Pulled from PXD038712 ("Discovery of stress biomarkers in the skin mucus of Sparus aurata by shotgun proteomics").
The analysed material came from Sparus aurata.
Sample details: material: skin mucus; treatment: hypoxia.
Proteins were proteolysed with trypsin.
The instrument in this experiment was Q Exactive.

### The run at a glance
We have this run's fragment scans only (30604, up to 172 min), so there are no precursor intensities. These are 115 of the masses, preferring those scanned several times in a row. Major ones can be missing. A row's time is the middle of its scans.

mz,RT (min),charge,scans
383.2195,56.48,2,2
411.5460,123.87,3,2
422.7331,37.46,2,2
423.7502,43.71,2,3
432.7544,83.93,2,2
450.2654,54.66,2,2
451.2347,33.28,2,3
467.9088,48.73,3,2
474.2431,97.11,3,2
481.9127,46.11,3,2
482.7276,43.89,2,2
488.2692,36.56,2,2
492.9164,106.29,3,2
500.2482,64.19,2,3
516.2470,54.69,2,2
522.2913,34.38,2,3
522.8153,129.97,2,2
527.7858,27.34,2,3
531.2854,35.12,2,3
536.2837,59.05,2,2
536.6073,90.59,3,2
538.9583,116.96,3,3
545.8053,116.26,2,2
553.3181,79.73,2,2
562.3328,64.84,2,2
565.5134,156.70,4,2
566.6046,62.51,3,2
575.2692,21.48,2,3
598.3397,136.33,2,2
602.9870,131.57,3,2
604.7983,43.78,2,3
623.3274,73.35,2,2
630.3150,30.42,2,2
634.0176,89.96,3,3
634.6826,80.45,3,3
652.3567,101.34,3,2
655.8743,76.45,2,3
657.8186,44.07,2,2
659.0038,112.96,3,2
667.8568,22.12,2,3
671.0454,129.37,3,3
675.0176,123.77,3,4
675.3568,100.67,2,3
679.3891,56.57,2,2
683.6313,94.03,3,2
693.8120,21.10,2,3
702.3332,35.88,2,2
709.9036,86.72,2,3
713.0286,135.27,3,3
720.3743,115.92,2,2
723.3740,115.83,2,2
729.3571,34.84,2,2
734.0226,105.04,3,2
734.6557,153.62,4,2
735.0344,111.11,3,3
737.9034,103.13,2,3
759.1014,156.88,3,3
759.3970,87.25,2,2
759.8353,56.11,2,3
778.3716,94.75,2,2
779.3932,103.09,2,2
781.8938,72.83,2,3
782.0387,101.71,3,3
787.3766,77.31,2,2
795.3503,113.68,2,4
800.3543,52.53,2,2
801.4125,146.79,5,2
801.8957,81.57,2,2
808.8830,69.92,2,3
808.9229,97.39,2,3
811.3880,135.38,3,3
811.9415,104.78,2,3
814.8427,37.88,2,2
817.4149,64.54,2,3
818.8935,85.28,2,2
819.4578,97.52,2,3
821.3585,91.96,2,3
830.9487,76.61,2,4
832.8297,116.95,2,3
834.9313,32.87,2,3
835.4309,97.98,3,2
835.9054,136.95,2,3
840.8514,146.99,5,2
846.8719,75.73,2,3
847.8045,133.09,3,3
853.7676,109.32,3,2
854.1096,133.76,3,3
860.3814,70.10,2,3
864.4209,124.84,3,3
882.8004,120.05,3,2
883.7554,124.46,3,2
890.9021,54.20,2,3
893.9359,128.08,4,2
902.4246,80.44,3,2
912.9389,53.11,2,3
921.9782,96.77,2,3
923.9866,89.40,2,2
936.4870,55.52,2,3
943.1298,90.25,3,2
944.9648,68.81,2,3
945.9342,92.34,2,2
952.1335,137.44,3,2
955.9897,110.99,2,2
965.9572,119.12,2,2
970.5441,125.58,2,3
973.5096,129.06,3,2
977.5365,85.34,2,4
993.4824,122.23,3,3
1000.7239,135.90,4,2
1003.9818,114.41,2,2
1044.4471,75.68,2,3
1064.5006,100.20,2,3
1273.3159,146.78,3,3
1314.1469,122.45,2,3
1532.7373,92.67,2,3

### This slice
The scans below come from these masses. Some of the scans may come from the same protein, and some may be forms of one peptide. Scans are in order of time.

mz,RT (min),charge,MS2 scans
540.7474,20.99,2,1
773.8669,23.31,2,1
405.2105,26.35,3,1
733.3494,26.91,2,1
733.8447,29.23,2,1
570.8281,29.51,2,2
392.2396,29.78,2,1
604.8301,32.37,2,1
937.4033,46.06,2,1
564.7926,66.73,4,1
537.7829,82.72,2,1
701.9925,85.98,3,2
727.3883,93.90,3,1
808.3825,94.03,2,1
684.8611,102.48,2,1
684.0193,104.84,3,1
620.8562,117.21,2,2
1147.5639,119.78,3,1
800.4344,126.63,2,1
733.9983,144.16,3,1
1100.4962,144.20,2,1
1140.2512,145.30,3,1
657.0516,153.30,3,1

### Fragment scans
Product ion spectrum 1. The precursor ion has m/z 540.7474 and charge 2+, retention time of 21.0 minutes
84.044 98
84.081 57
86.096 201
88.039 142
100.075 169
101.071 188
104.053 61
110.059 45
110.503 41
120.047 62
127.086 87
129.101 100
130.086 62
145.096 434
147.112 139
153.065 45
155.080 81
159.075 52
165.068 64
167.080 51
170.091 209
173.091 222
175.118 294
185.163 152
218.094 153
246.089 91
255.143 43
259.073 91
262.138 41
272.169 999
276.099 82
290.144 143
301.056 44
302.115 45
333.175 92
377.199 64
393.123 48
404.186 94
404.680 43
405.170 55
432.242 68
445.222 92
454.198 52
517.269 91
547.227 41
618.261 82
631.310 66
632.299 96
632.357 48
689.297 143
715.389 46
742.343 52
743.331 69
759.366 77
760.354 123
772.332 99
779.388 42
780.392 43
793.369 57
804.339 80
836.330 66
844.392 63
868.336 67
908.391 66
Leading candidate: ATDDM(ox)VVADK (0.99)
Source protein: Proteasome subunit beta (PSMB10, A0A671VLI8)
Fragment ions:
m/z 147.112: y1
m/z 262.138: y2
m/z 333.175: y3
m/z 432.242: y4
m/z 793.369: y7
m/z 908.391: y8
m/z 173.091: b2
m/z 129.101: y1-H2O
m/z 130.086: y1-NH3
m/z 155.080: b2-H2O
m/z 145.096: a2
m/z 84.081: imm K-NH3
m/z 88.039: imm D
m/z 104.053: imm M
Probable second peptide in the scan: NMM(ox)AAC(cam)DPR [z=2] - y1 175.118, b2 246.089, y2 272.169, b3 393.123, y4 547.227, y5 618.261, y6 689.297, y7 836.330

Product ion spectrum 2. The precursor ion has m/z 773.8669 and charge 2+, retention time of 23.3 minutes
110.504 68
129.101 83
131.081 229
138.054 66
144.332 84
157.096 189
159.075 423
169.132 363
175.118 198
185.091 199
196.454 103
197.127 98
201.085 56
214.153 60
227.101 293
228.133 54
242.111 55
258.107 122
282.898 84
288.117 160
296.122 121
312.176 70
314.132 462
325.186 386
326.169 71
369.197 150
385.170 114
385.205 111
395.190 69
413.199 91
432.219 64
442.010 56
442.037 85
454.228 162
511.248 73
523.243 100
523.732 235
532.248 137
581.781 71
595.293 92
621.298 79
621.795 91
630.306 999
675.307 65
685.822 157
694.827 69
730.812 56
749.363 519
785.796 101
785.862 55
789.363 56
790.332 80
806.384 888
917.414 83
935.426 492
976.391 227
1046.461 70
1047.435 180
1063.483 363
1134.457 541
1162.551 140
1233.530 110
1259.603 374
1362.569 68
Leading candidate: SAEPVQEGPGPEGHR (0.99)
Source protein: Coronin (CORO7, A0A671Y994)
Fragment ions:
m/z 175.118: y1
m/z 312.176: y2
m/z 369.197: y3
m/z 595.293: y5
m/z 749.363: y7
m/z 806.384: y8
m/z 935.426: y9
m/z 1063.483: y10
m/z 532.248: y10++
m/z 1162.551: y11
m/z 581.781: y11++
m/z 1259.603: y12
m/z 630.306: y12++
m/z 694.827: y13++
m/z 159.075: b2
m/z 288.117: b3
m/z 385.170: b4
m/z 789.363: y8-NH3
m/z 917.414: y9-H2O
m/z 1046.461: y10-NH3
m/z 523.243: y10-H2O++
m/z 523.732: y10-NH3++
m/z 621.298: y12-H2O++
m/z 621.795: y12-NH3++
m/z 685.822: y13-H2O++
m/z 131.081: a2
m/z 169.132: PV-CO internal
m/z 197.127: PV internal
m/z 201.085: AE internal
m/z 227.101: EP internal
m/z 228.133: VQ internal
m/z 258.107: QE internal
m/z 325.186: PVQ internal
m/z 326.169: EPV internal
m/z 454.228: EPVQ internal
m/z 511.248: PVQEG internal
Probable second peptide in the scan: SPEVSAGEDQDDAAR [z=2] - b2 185.091, b3 314.132, b4 413.199, y4 432.219, y7 790.332, y9 976.391, y11 1134.457, y12 1233.530, y13 1362.569

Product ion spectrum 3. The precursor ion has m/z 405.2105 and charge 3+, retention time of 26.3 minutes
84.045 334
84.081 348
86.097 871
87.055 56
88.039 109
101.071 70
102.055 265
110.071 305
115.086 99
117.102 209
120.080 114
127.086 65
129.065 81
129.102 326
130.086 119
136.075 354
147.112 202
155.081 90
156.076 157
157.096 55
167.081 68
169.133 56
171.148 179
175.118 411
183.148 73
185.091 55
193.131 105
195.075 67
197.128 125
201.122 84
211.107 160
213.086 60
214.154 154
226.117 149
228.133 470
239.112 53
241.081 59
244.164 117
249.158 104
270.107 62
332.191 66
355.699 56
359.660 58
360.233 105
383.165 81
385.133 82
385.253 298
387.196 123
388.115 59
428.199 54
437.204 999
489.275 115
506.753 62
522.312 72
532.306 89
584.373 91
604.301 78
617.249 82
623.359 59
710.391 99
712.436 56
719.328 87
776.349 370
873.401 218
Leading candidate: VQIPGDDEGKR (0.99)
Source protein: Ig-like domain-containing protein (LOC115579705, A0A671WZ22)
Fragment ions:
m/z 175.118: y1
m/z 360.233: y3
m/z 489.275: y4
m/z 604.301: y5
m/z 719.328: y6
m/z 776.349: y7
m/z 873.401: y8
m/z 437.204: y8++
m/z 228.133: b2
m/z 428.199: y8-H2O++
m/z 211.107: b2-NH3
m/z 270.107: PGD internal
m/z 385.133: PGDD internal
m/z 84.045: imm E-H2O
m/z 84.081: imm K-NH3
m/z 86.097: imm L/I
m/z 88.039: imm D
m/z 101.071: imm Q
m/z 102.055: imm E

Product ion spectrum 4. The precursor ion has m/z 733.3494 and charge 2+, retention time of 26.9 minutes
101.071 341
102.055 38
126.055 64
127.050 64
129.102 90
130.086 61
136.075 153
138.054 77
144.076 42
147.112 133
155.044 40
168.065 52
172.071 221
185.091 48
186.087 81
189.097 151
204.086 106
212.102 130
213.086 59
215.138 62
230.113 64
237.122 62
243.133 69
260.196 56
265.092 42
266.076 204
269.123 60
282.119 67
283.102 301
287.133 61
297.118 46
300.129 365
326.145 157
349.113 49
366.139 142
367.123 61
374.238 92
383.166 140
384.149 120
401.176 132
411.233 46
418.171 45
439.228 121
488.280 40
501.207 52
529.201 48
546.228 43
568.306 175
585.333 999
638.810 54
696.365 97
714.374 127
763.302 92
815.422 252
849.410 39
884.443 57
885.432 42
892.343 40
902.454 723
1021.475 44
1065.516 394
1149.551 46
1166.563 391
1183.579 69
Leading candidate: NGQTYSTEPNNLK (0.99)
Source protein: Large ribosomal subunit protein eL28 (RPL28, A0A671XNM6)
Fragment ions:
m/z 147.112: y1
m/z 260.196: y2
m/z 374.238: y3
m/z 488.280: y4
m/z 585.333: y5
m/z 714.374: y6
m/z 815.422: y7
m/z 902.454: y8
m/z 1065.516: y9
m/z 1166.563: y10
m/z 172.071: b2
m/z 300.129: b3
m/z 401.176: b4
m/z 129.102: y1-H2O
m/z 130.086: y1-NH3
m/z 568.306: y5-NH3
m/z 696.365: y6-H2O
m/z 884.443: y8-H2O
m/z 885.432: y8-NH3
m/z 638.810: y11-H2O++
m/z 155.044: b2-NH3
m/z 282.119: b3-H2O
m/z 283.102: b3-NH3
m/z 383.166: b4-H2O
m/z 384.149: b4-NH3
m/z 546.228: b5-H2O
m/z 144.076: a2
m/z 186.087: GQ internal
m/z 212.102: PN internal
m/z 230.113: QT internal
m/z 269.123: GQT-H2O internal
m/z 287.133: GQT internal
m/z 326.145: PNN internal
m/z 439.228: PNNL internal
m/z 101.071: imm Q
m/z 102.055: imm E
m/z 136.075: imm Y

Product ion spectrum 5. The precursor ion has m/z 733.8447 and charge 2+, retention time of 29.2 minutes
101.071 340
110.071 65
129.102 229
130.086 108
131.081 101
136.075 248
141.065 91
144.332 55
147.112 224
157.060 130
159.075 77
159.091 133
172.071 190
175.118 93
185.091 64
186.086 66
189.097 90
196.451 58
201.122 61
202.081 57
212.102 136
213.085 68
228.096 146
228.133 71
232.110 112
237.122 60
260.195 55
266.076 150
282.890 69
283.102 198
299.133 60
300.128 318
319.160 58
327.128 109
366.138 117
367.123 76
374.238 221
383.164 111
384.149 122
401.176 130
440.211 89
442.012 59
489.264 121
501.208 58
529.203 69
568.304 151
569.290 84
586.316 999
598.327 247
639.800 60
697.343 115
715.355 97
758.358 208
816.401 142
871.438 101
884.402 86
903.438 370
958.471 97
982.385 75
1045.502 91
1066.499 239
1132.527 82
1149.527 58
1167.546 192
Against scan 4, this peptide measures about 0.99 Da heavier. The peaks in common include scan 4's b2, b3, b4, y1, y2 and y3. Moved by the same mass: that scan's y4 to 489.264, y5 to 586.316, y6 to 715.355, y7 to 816.401, y8 to 903.438.
Leading candidate: NGQTYSTEPN(deam)NLK (0.90); alternatively NGQTYSTEPNN(deam)LK (0.10)
The site of the modification is ambiguous.
Source protein: Large ribosomal subunit protein eL28 (RPL28, A0A671XNM6)
Fragment ions under the best match:
m/z 147.112: y1
m/z 260.195: y2
m/z 374.238: y3
m/z 489.264: y4
m/z 586.316: y5
m/z 715.355: y6
m/z 816.401: y7
m/z 903.438: y8
m/z 1066.499: y9
m/z 1167.546: y10
m/z 172.071: b2
m/z 300.128: b3
m/z 401.176: b4
m/z 129.102: y1-H2O
m/z 130.086: y1-NH3
m/z 569.290: y5-NH3
m/z 697.343: y6-H2O
m/z 1149.527: y10-H2O
m/z 283.102: b3-NH3
m/z 383.164: b4-H2O
m/z 384.149: b4-NH3
m/z 185.091: PN(deam)-CO internal
m/z 186.086: GQ internal
m/z 213.085: PN(deam) internal
m/z 228.133: NL internal
m/z 327.128: PN(deam)N internal
m/z 440.211: PN(deam)NL internal
m/z 101.071: imm Q
m/z 136.075: imm Y

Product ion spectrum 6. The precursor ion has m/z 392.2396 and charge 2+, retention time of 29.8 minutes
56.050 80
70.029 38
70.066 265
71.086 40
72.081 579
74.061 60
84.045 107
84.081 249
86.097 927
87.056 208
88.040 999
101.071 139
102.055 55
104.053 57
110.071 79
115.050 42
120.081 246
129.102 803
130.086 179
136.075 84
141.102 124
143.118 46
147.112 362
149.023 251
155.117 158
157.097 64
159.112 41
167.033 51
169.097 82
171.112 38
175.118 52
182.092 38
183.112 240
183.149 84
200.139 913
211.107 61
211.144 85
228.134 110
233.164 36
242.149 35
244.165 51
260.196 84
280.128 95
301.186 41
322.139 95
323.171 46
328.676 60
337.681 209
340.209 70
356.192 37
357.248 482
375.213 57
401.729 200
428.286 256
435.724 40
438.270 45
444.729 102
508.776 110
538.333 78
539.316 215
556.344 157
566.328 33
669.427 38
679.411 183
Leading candidate: NLQAPLK (0.99)
Source protein: Plakophilin 1 (PKP1, A0A671YI06)
Fragment ions:
m/z 147.112: y1
m/z 260.196: y2
m/z 357.248: y3
m/z 428.286: y4
m/z 556.344: y5
m/z 669.427: y6
m/z 228.134: b2
m/z 356.192: b3
m/z 129.102: y1-H2O
m/z 130.086: y1-NH3
m/z 539.316: y5-NH3
m/z 211.107: b2-NH3
m/z 87.056: a1
m/z 200.139: a2
m/z 70.066: imm P
m/z 84.045: imm Q-NH3
m/z 84.081: imm K-NH3
m/z 86.097: imm L/I
m/z 101.071: imm Q

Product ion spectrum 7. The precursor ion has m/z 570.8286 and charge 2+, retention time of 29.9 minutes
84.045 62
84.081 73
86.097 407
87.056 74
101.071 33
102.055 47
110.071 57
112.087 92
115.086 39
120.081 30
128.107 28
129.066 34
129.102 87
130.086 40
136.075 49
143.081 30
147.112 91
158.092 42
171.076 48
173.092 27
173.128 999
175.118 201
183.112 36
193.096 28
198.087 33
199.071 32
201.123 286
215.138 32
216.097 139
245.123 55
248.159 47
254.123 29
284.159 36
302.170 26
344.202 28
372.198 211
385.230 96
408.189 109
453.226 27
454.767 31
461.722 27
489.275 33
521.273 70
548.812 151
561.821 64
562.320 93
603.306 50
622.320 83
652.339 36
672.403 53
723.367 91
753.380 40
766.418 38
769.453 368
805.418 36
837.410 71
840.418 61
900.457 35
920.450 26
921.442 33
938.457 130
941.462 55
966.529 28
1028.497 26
Leading candidate: TNRPPISISR (0.99)
Source protein: Ribosomal protein L18 (RPL18, A0A671XAA5)
Fragment ions:
m/z 175.118: y1
m/z 672.403: y6
m/z 769.453: y7
m/z 385.230: y7++
m/z 216.097: b2
m/z 372.198: b3
m/z 766.418: b7
m/z 966.529: b9
m/z 158.092: y1-NH3
m/z 245.123: y2-NH3
m/z 454.767: y8-NH3++
m/z 198.087: b2-H2O
m/z 199.071: b2-NH3
m/z 344.202: a3
m/z 561.821: precursor-H2O++
m/z 86.097: imm L/I
m/z 87.056: imm N
m/z 112.087: imm R-NH3
Probable second peptide in the scan: SITNTTLC(cam)TK [z=2] - y1 147.112, b2 201.123, y2 248.159, b3 302.170, y3 408.189, y4 521.273, y5 622.320, y6 723.367, y7 837.410, y8 938.457

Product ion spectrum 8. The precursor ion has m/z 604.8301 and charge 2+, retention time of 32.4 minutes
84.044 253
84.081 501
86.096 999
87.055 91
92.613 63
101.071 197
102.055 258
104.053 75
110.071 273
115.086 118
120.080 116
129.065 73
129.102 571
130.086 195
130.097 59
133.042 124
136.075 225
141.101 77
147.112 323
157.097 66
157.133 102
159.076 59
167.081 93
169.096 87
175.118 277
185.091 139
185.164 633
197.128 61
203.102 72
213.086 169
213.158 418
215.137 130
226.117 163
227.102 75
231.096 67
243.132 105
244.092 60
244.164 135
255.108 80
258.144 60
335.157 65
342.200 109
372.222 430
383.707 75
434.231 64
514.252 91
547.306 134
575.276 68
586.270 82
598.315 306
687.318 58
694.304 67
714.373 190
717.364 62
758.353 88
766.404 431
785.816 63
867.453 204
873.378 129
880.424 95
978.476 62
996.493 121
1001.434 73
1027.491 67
Leading candidate: VLETPAPEPQK (0.99)
Source protein: POM121 transmembrane nucleoporin (pom121, A0A671YEG2)
Fragment ions:
m/z 147.112: y1
m/z 372.222: y3
m/z 598.315: y5
m/z 766.404: y7
m/z 383.707: y7++
m/z 867.453: y8
m/z 434.231: y8++
m/z 996.493: y9
m/z 213.158: b2
m/z 342.200: b3
m/z 129.102: y1-H2O
m/z 130.086: y1-NH3
m/z 258.144: y2-NH3
m/z 978.476: y9-H2O
m/z 185.164: a2
m/z 141.101: PA-CO internal
m/z 169.096: PA internal
m/z 203.102: ET-CO internal
m/z 213.086: ET-H2O internal
m/z 215.137: LE-CO internal
m/z 226.117: PQ internal
m/z 227.102: PE internal
m/z 231.096: ET internal
m/z 243.132: LE internal
m/z 84.044: imm E-H2O
m/z 84.081: imm K-NH3
m/z 86.096: imm L/I
m/z 101.071: imm Q
m/z 102.055: imm E

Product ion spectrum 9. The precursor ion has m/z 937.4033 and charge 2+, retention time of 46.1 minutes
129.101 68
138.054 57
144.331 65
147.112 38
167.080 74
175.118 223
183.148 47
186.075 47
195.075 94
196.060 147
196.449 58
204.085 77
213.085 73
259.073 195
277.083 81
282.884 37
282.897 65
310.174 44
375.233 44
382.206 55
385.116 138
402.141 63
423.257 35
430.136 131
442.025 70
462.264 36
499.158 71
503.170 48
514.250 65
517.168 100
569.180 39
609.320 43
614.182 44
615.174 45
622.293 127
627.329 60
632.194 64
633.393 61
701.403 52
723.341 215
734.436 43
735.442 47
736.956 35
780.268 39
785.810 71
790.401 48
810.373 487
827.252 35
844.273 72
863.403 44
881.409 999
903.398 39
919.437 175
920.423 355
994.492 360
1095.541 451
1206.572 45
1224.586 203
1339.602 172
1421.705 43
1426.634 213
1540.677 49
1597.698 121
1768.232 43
Leading candidate: EM(ox)GNSDETIASTC(cam)STVR (0.99)
Source protein: Plakophilin 1 (PKP1, A0A671YI06)
Fragment ions:
m/z 175.118: y1
m/z 375.233: y3
m/z 462.264: y4
m/z 622.293: y5
m/z 723.341: y6
m/z 810.373: y7
m/z 881.409: y8
m/z 994.492: y9
m/z 1095.541: y10
m/z 1224.586: y11
m/z 1339.602: y12
m/z 1426.634: y13
m/z 1540.677: y14
m/z 1597.698: y15
m/z 277.083: b2
m/z 863.403: y8-H2O
m/z 1206.572: y11-H2O
m/z 213.085: b2-CH4SO
m/z 259.073: b2-H2O
m/z 430.136: b4-H2O
m/z 517.168: b5-H2O
m/z 632.194: b6-H2O

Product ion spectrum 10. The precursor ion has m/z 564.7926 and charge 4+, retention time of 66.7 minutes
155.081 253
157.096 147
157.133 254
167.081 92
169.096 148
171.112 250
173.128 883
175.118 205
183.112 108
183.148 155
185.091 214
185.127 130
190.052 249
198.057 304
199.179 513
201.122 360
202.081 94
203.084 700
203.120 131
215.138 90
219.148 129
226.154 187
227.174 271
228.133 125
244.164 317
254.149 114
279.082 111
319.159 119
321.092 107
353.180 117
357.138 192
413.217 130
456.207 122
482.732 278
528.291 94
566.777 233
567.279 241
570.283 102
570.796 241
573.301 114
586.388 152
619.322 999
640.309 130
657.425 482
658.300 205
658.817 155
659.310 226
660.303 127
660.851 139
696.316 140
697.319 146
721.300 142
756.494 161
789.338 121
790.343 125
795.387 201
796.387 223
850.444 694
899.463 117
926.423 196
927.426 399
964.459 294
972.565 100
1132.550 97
Leading candidate: IIINSSNPTPSPAPSHDFHPK (0.90)
Source protein: Ubiquitin carboxyl-terminal hydrolase 24 (usp24, A0A671UTA1)
Fragment ions:
m/z 244.164: y2
m/z 528.291: y4
m/z 964.459: y8
m/z 482.732: y8++
m/z 1132.550: y10
m/z 566.777: y10++
m/z 658.817: y12++
m/z 227.174: b2
m/z 226.154: y2-H2O
m/z 199.179: a2
m/z 567.279: y10++ iso1

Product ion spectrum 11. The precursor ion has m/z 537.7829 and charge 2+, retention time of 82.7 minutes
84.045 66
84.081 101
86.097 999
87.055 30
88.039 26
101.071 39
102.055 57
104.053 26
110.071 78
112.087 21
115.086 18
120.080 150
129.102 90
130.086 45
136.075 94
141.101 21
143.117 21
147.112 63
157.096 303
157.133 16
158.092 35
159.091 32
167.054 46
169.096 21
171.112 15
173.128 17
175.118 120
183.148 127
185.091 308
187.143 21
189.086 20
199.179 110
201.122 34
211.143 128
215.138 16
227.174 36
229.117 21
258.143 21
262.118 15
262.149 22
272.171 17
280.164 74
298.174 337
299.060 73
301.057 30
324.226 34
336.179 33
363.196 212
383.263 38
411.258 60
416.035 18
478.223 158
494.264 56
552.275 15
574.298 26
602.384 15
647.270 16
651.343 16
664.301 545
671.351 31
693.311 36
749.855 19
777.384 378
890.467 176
Leading candidate: SPLLWDTSR (0.99)
Source protein: Coronin (CORO7, A0A671Y994)
Fragment ions:
m/z 175.118: y1
m/z 262.149: y2
m/z 363.196: y3
m/z 478.223: y4
m/z 664.301: y5
m/z 777.384: y6
m/z 890.467: y7
m/z 494.264: y8++
m/z 185.091: b2
m/z 298.174: b3
m/z 411.258: b4
m/z 158.092: y1-NH3
m/z 647.270: y5-NH3
m/z 280.164: b3-H2O
m/z 157.096: a2
m/z 383.263: a4
m/z 183.148: PL-CO internal
m/z 189.086: TS internal
m/z 199.179: LL-CO internal
m/z 211.143: PL internal
m/z 227.174: LL internal
m/z 324.226: PLL internal
m/z 86.097: imm L/I
m/z 88.039: imm D
m/z 112.087: imm R-NH3
m/z 159.091: imm W

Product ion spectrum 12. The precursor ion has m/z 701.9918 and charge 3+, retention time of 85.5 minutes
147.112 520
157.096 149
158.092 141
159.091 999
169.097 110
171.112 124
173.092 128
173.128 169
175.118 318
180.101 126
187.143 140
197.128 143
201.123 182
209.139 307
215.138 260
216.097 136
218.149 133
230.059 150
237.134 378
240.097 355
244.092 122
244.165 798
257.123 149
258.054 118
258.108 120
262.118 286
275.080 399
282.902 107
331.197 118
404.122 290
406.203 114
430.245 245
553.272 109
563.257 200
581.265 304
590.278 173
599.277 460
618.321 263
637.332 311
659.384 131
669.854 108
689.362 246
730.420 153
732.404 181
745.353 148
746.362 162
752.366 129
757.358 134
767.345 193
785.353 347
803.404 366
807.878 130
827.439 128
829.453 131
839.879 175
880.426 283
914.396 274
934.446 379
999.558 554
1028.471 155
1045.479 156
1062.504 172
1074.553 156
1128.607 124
Leading candidate: HVSSSTWEQQMNASTWPK (0.99)
Source protein: Plakophilin 1 (PKP1, A0A671YI06)
Fragment ions:
m/z 147.112: y1
m/z 244.165: y2
m/z 430.245: y3
m/z 618.321: y5
m/z 689.362: y6
m/z 803.404: y7
m/z 934.446: y8
m/z 1062.504: y9
m/z 237.134: b2
m/z 599.277: b6
m/z 785.353: b7
m/z 914.396: b8
m/z 1045.479: y9-NH3
m/z 581.265: b6-H2O
m/z 767.345: b7-H2O
m/z 209.139: a2
m/z 757.358: a7
m/z 240.097: EQ-H2O internal
m/z 257.123: QQ internal
m/z 258.108: EQ internal
m/z 159.091: imm W

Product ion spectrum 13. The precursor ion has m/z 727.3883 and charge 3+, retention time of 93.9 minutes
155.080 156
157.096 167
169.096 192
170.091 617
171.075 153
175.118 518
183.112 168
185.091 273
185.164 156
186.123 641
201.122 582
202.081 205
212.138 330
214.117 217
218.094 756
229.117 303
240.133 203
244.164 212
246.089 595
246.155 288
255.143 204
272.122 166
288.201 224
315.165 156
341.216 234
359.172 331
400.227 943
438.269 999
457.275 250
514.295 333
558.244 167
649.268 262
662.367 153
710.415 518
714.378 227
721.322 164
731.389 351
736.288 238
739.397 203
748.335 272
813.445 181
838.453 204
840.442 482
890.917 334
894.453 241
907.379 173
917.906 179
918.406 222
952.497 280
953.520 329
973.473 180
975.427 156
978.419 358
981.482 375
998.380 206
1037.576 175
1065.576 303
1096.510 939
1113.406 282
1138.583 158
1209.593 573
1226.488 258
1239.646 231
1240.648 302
Leading candidate: IPYTPAAVC(cam)PRITATEPPPK via the M+1 peak (0.90)
Source protein: UDP-glucose 6-dehydrogenase (UGDH, A0A671TG73)
Fragment ions:
m/z 244.164: y2
m/z 341.216: y3
m/z 438.269: y4
m/z 739.397: y7
m/z 840.442: y8
m/z 953.520: y9
m/z 714.378: b7
m/z 813.445: b8
m/z 973.473: b9
m/z 1209.593: b11-NH3

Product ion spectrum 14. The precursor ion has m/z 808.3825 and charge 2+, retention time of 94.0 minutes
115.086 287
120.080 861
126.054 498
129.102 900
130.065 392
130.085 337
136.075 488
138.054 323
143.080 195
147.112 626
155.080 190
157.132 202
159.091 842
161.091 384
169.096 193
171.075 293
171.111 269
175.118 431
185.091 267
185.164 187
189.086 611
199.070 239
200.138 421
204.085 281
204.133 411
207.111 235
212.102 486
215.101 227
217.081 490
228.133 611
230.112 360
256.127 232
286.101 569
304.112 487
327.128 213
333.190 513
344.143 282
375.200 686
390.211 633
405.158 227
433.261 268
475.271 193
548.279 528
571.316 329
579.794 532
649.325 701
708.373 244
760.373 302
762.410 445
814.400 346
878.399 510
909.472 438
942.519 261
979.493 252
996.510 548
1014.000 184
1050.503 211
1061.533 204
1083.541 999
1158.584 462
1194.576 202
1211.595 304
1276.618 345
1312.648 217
Leading candidate: TSDTQSSFLTGTWGK (0.99)
Source protein: Ubiquitin carboxyl-terminal hydrolase 24 (usp24, A0A671UTA1)
Fragment ions:
m/z 147.112: y1
m/z 204.133: y2
m/z 390.211: y3
m/z 548.279: y5
m/z 649.325: y6
m/z 762.410: y7
m/z 909.472: y8
m/z 996.510: y9
m/z 1083.541: y10
m/z 1211.595: y11
m/z 1312.648: y12
m/z 189.086: b2
m/z 304.112: b3
m/z 405.158: b4
m/z 129.102: y1-H2O
m/z 130.085: y1-NH3
m/z 1194.576: y11-NH3
m/z 171.075: b2-H2O
m/z 286.101: b3-H2O
m/z 161.091: a2
m/z 199.070: DT-H2O internal
m/z 212.102: TQ-H2O internal
m/z 217.081: DT internal
m/z 230.112: TQ internal
m/z 120.080: imm F
m/z 159.091: imm W

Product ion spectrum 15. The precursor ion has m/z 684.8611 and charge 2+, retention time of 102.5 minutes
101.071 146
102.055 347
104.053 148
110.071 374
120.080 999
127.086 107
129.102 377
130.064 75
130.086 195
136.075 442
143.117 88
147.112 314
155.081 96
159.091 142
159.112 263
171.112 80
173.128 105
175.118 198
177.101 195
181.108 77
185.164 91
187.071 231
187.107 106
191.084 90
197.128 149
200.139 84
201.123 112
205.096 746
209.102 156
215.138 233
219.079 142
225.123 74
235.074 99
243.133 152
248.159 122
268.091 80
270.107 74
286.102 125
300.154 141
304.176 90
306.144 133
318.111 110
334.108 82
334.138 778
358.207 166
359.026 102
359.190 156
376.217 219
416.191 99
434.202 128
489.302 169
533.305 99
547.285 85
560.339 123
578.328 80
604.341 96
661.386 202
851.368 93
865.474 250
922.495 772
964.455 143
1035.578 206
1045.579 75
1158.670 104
Leading candidate: FGELGGFTAIQTK (0.99)
Source protein: Ubiquitin carboxyl-terminal hydrolase 24 (usp24, A0A671UTA1)
Fragment ions:
m/z 147.112: y1
m/z 248.159: y2
m/z 376.217: y3
m/z 489.302: y4
m/z 560.339: y5
m/z 661.386: y6
m/z 865.474: y8
m/z 922.495: y9
m/z 1035.578: y10
m/z 205.096: b2
m/z 334.138: b3
m/z 129.102: y1-H2O
m/z 130.086: y1-NH3
m/z 358.207: y3-H2O
m/z 359.190: y3-NH3
m/z 177.101: a2
m/z 306.144: a3
m/z 143.117: LG-CO internal
m/z 171.112: LG internal
m/z 187.071: GE internal
m/z 215.138: EL-CO internal
m/z 225.123: EL-H2O internal
m/z 243.133: EL internal
m/z 300.154: GEL internal
m/z 101.071: imm Q
m/z 102.055: imm E
m/z 120.080: imm F

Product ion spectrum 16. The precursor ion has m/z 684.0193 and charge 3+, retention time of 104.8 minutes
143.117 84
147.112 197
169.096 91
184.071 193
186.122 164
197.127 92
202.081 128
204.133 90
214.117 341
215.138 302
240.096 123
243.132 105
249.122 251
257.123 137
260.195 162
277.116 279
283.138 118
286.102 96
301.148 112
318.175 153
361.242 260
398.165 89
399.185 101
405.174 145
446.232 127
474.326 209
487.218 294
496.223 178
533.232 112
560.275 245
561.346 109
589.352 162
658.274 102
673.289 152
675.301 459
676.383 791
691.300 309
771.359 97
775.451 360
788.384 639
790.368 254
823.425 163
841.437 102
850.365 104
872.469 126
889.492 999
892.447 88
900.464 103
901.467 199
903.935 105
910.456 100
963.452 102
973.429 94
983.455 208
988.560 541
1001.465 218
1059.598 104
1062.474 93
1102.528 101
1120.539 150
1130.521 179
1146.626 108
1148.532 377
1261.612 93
Leading candidate: FEQQSAVNSAVNVSDLTLK (0.99)
Source protein: Plakophilin 1 (PKP1, A0A671YI06)
Fragment ions:
m/z 147.112: y1
m/z 260.195: y2
m/z 361.242: y3
m/z 474.326: y4
m/z 589.352: y5
m/z 676.383: y6
m/z 775.451: y7
m/z 889.492: y8
m/z 988.560: y9
m/z 1059.598: y10
m/z 1146.626: y11
m/z 277.116: b2
m/z 405.174: b3
m/z 533.232: b4
m/z 691.300: b6
m/z 790.368: b7
m/z 1062.474: b10
m/z 872.469: y8-NH3
m/z 673.289: b6-H2O
m/z 973.429: b9-H2O
m/z 249.122: a2
m/z 184.071: NS-H2O internal
m/z 186.122: VN-CO internal
m/z 197.127: LT-H2O internal
m/z 202.081: NS internal
m/z 214.117: VN internal
m/z 215.138: LT internal
m/z 257.123: QQ internal
m/z 283.138: VNS-H2O internal
m/z 301.148: VNS internal
Probable second peptide in the scan: ELLVRDDC(cam)FILDNGANGK [z=3] - y2 204.133, b2 243.132, y3 318.175, y5 446.232, y6 560.275, y7 675.301, y8 788.384, b7 841.437, y9 901.467, b8 1001.465, b9 1148.532, b10 1261.612

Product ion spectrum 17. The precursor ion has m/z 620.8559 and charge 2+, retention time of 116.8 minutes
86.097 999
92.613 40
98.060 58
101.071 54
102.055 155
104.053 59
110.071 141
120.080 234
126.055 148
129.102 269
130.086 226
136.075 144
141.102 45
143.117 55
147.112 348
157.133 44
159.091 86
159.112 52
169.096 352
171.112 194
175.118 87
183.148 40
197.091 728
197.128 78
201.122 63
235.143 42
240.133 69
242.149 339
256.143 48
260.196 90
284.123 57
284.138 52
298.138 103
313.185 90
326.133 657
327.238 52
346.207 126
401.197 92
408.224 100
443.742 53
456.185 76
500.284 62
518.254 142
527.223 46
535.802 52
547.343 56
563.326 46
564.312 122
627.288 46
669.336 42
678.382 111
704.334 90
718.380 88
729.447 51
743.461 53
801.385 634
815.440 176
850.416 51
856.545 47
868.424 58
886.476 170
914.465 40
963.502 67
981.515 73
Leading candidate: LGALAHMSSLLK (0.99)
Source protein: Plakophilin 1 (PKP1, A0A671YI06)
Fragment ions:
m/z 147.112: y1
m/z 260.196: y2
m/z 547.343: y5
m/z 678.382: y6
m/z 815.440: y7
m/z 408.224: y7++
m/z 886.476: y8
m/z 443.742: y8++
m/z 500.284: y9++
m/z 535.802: y10++
m/z 564.312: y11++
m/z 171.112: b2
m/z 242.149: b3
m/z 563.326: b6
m/z 868.424: b9
m/z 981.515: b10
m/z 129.102: y1-H2O
m/z 130.086: y1-NH3
m/z 850.416: b9-H2O
m/z 963.502: b10-H2O
m/z 143.117: a2
m/z 201.122: SL internal
m/z 313.185: GALA internal
m/z 86.097: imm L/I
m/z 104.053: imm M
m/z 110.071: imm H

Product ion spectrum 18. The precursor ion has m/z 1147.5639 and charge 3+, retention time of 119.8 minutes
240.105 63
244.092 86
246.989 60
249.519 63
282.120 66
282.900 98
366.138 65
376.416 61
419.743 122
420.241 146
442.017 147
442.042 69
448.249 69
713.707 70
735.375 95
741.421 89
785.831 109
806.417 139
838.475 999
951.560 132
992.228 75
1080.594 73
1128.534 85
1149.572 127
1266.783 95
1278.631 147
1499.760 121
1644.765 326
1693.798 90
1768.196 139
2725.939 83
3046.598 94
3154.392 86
Leading candidate: no reliable match

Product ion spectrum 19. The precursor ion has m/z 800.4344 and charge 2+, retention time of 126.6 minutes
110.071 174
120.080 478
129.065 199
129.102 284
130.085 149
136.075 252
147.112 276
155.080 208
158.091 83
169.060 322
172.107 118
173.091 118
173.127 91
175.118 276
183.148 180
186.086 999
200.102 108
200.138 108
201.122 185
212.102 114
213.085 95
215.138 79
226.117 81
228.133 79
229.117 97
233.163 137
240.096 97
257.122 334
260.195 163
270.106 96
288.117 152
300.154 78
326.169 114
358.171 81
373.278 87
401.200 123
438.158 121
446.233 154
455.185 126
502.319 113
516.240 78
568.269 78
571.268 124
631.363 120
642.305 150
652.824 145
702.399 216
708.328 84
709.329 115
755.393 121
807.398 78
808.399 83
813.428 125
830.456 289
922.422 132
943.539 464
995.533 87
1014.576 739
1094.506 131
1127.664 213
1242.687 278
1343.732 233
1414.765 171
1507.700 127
Leading candidate: GQATDIAIQAEEILK (0.99)
Source protein: ATP-dependent Clp protease proteolytic subunit (CLPP, A0A671TYB9)
Fragment ions:
m/z 147.112: y1
m/z 260.195: y2
m/z 373.278: y3
m/z 502.319: y4
m/z 631.363: y5
m/z 702.399: y6
m/z 830.456: y7
m/z 943.539: y8
m/z 1014.576: y9
m/z 1127.664: y10
m/z 1242.687: y11
m/z 1343.732: y12
m/z 1414.765: y13
m/z 186.086: b2
m/z 257.122: b3
m/z 358.171: b4
m/z 129.102: y1-H2O
m/z 130.085: y1-NH3
m/z 813.428: y7-NH3
m/z 169.060: b2-NH3
m/z 240.096: b3-NH3
m/z 455.185: b5-H2O
m/z 568.269: b6-H2O
m/z 158.091: a2
m/z 155.080: AT-H2O internal
m/z 173.091: AT internal
m/z 201.122: DI-CO internal
m/z 229.117: DI internal
m/z 270.106: ATD-H2O internal
m/z 288.117: ATD internal
m/z 300.154: DIA internal
m/z 401.200: ATDI internal
Probable second peptide in the scan: QAPQTIHLPTGDTLDVFDAAER [z=3] - y1 175.118, b2 200.102, y4 446.233, y6 708.328, y7 807.398, y8 922.422

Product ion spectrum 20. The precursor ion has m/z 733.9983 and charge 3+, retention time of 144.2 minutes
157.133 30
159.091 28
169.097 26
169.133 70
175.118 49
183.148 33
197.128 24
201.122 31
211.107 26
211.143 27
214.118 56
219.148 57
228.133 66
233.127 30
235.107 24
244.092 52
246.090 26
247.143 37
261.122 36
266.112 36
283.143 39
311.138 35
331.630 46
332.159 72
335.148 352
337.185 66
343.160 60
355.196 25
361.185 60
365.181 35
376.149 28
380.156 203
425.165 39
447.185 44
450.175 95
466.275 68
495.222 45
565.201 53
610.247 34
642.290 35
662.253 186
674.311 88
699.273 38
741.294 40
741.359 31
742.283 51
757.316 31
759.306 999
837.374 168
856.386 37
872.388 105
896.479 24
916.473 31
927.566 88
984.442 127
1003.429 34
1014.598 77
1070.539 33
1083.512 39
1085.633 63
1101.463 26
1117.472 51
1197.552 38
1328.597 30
Leading candidate: VQDPYAYFVNMLPPDDC(cam)R (0.99)
Source protein: Cofilin 1 (CFL1, A0A671TTS1)
Fragment ions:
m/z 175.118: y1
m/z 335.148: y2
m/z 450.175: y3
m/z 565.201: y4
m/z 662.253: y5
m/z 331.630: y5++
m/z 759.306: y6
m/z 380.156: y6++
m/z 872.388: y7
m/z 1003.429: y8
m/z 1117.472: y9
m/z 228.133: b2
m/z 343.160: b3
m/z 674.311: b6
m/z 837.374: b7
m/z 984.442: b8
m/z 1083.512: b9
m/z 1197.552: b10
m/z 1328.597: b11
m/z 741.294: y6-H2O
m/z 742.283: y6-NH3
m/z 211.107: b2-NH3
m/z 183.148: LP-CO internal
m/z 211.143: LP internal
m/z 214.118: VN internal
m/z 219.148: FV-CO internal
m/z 233.127: PY-CO internal
m/z 235.107: YA internal
m/z 244.092: QD internal
m/z 246.090: NM internal
m/z 247.143: FV internal
m/z 261.122: PY internal
m/z 283.143: YF-CO internal
m/z 311.138: YF internal
m/z 332.159: PYA internal
m/z 361.185: FVN internal
m/z 376.149: DPY internal
m/z 425.165: PPDD internal
m/z 447.185: DPYA internal
m/z 495.222: PYAY internal
m/z 642.290: PYAYF internal
m/z 741.359: PYAYFV internal

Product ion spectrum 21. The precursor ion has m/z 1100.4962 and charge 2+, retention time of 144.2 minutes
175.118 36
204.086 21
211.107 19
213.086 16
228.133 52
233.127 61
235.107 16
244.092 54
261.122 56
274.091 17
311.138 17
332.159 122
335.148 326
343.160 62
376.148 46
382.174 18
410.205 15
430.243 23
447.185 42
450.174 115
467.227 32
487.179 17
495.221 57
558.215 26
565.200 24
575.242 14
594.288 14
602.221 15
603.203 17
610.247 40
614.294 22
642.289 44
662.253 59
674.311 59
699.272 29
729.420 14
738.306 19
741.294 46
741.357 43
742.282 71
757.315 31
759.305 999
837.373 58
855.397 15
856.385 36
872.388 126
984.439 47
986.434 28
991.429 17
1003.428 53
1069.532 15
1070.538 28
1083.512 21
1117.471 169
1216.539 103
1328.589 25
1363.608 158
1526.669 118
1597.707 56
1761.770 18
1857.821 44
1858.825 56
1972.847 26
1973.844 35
Same neutral mass as scan 20, in a different charge state and at about the same time. Recurring here: scan 20's y2, y3, y4, y5, y6, y7, y8 and y9.
Leading candidate: VQDPYAYFVNMLPPDDC(cam)R (0.99)
Source protein: Cofilin 1 (CFL1, A0A671TTS1)
Fragment ions:
m/z 175.118: y1
m/z 335.148: y2
m/z 450.174: y3
m/z 565.200: y4
m/z 662.253: y5
m/z 759.305: y6
m/z 872.388: y7
m/z 1003.428: y8
m/z 1117.471: y9
m/z 1216.539: y10
m/z 1363.608: y11
m/z 1526.669: y12
m/z 1597.707: y13
m/z 1857.821: y15
m/z 1972.847: y16
m/z 228.133: b2
m/z 343.160: b3
m/z 674.311: b6
m/z 837.373: b7
m/z 984.439: b8
m/z 1083.512: b9
m/z 1328.589: b11
m/z 741.294: y6-H2O
m/z 742.282: y6-NH3
m/z 211.107: b2-NH3
m/z 213.086: DP internal
m/z 233.127: PY-CO internal
m/z 235.107: YA internal
m/z 244.092: QD internal
m/z 261.122: PY internal
m/z 311.138: YF internal
m/z 332.159: PYA internal
m/z 376.148: DPY internal
m/z 382.174: AYF internal
m/z 410.205: YFV internal
m/z 447.185: DPYA internal
m/z 495.221: PYAY internal
m/z 642.289: PYAYF internal
m/z 741.357: PYAYFV internal
m/z 1858.825: y15 iso1
m/z 1973.844: y16 iso1

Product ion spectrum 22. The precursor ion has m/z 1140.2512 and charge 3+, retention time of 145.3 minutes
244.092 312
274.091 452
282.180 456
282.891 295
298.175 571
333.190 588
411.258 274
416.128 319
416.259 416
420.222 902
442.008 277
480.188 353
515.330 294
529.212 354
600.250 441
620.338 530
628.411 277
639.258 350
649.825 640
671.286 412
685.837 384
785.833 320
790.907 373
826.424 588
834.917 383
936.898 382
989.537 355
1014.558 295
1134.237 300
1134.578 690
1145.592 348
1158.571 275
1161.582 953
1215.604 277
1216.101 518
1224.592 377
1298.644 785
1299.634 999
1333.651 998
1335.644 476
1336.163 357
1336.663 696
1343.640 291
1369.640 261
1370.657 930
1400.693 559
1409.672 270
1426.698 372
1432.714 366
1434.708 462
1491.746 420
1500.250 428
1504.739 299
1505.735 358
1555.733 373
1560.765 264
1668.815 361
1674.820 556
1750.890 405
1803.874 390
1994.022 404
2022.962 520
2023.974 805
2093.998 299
Leading candidate: SPLLWDTSRQDAPLAVLEQHGDQLQSLSWK (0.99)
Source protein: Coronin (CORO7, A0A671Y994)
Fragment ions:
m/z 333.190: y2
m/z 420.222: y3
m/z 620.338: y5
m/z 989.537: y8
m/z 1161.582: y10
m/z 1298.644: y11
m/z 649.825: y11++
m/z 1426.698: y12
m/z 1555.733: y13
m/z 1668.815: y14
m/z 834.917: y14++
m/z 1504.739: y26++
m/z 298.175: b3
m/z 411.258: b4
m/z 1299.634: b11
m/z 1370.657: b12
m/z 685.837: b12++
m/z 790.907: b14++
m/z 826.424: b15++
m/z 1750.890: b16
m/z 1215.604: b22++
m/z 1336.163: b24++
m/z 1500.250: b27++
m/z 1409.672: y12-NH3
m/z 1434.708: b26-H2O++
m/z 1491.746: b27-NH3++
m/z 1134.237: precursor-H2O+++
m/z 1134.578: precursor-NH3+++
m/z 244.092: QD internal
m/z 282.180: APL internal
m/z 1216.101: b22++ iso1
m/z 1336.663: b24++ iso1

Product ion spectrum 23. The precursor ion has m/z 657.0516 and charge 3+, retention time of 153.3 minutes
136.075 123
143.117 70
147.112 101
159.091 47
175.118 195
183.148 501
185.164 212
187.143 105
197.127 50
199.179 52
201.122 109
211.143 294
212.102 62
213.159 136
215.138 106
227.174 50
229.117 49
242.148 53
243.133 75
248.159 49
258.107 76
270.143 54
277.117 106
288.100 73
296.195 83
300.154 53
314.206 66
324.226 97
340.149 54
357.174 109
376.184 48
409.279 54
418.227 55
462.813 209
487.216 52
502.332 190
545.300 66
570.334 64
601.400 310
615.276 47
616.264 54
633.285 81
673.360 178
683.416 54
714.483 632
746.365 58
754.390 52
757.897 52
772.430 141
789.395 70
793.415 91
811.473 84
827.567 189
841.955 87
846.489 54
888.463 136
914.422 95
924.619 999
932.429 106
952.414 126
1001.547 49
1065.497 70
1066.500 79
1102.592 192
Leading candidate: QEVFELEGIPILVTLLR (0.99)
Source protein: Plakophilin 1 (PKP1, A0A671YI06)
Fragment ions:
m/z 175.118: y1
m/z 502.332: y4
m/z 601.400: y5
m/z 714.483: y6
m/z 827.567: y7
m/z 924.619: y8
m/z 462.813: y8++
m/z 258.107: b2
m/z 357.174: b3
m/z 633.285: b5
m/z 746.365: b6
m/z 932.429: b8
m/z 340.149: b3-NH3
m/z 487.216: b4-NH3
m/z 615.276: b5-H2O
m/z 616.264: b5-NH3
m/z 914.422: b8-H2O
m/z 183.148: IP-CO internal
m/z 185.164: LV-CO internal
m/z 187.143: TL-CO internal
m/z 197.127: TL-H2O internal
m/z 199.179: IL-CO internal
m/z 201.122: VT internal
m/z 211.143: IP internal
m/z 213.159: LV internal
m/z 215.138: TL internal
m/z 227.174: IL internal
m/z 229.117: EV internal
m/z 243.133: EL internal
m/z 277.117: FE internal
m/z 296.195: LVT-H2O internal
m/z 300.154: LEG internal
m/z 314.206: LVT internal
m/z 324.226: IPI internal
m/z 376.184: EVF internal

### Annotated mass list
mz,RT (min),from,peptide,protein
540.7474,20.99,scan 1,ATDDM(ox)VVADK,PSMB10
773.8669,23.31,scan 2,SAEPVQEGPGPEGHR,CORO7
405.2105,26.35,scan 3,VQIPGDDEGKR,Ig-like domain-containing protein (A0A671WZ22)
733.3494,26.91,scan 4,NGQTYSTEPNNLK,RPL28
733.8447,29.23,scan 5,NGQTYSTEPN(deam)NLK (site uncertain),RPL28
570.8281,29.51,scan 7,TNRPPISISR,RPL18
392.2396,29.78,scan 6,NLQAPLK,PKP1
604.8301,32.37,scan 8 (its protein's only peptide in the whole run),VLETPAPEPQK,pom121 (rests on one peptide)
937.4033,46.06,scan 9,EM(ox)GNSDETIASTC(cam)STVR,PKP1
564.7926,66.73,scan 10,IIINSSNPTPSPAPSHDFHPK,usp24
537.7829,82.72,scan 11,SPLLWDTSR,CORO7
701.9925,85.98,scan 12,HVSSSTWEQQMNASTWPK,PKP1
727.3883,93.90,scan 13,IPYTPAAVC(cam)PRITATEPPPK via the M+1 peak,UGDH
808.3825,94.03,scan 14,TSDTQSSFLTGTWGK,usp24
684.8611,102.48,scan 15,FGELGGFTAIQTK,usp24
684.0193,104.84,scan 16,FEQQSAVNSAVNVSDLTLK,PKP1
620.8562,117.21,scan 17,LGALAHMSSLLK,PKP1
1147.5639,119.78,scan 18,unlabelled,-
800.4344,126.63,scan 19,GQATDIAIQAEEILK,CLPP
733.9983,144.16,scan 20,VQDPYAYFVNMLPPDDC(cam)R,CFL1
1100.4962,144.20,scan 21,VQDPYAYFVNMLPPDDC(cam)R,CFL1
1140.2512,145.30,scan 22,SPLLWDTSRQDAPLAVLEQHGDQLQSLSWK,CORO7
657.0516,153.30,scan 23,QEVFELEGIPILVTLLR,PKP1

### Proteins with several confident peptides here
- Scans 2, 11 and 22: 3 peptides of Coronin (CORO7, A0A671Y994). These scans cover residues 151-180 and 673-687 of its 930 residues.
- Scans 6, 9, 12, 16, 17 and 23: 6 peptides of Plakophilin 1 (PKP1, A0A671YI06). These scans cover residues 116-133, 231-249, 282-298, 575-586, 630-646 and 696-702 of its 727 residues.
- Scans 10, 14 and 15: 3 peptides of Ubiquitin carboxyl-terminal hydrolase 24 (usp24, A0A671UTA1). These scans cover residues 275-287, 600-614 and 1609-1629 of its 2616 residues.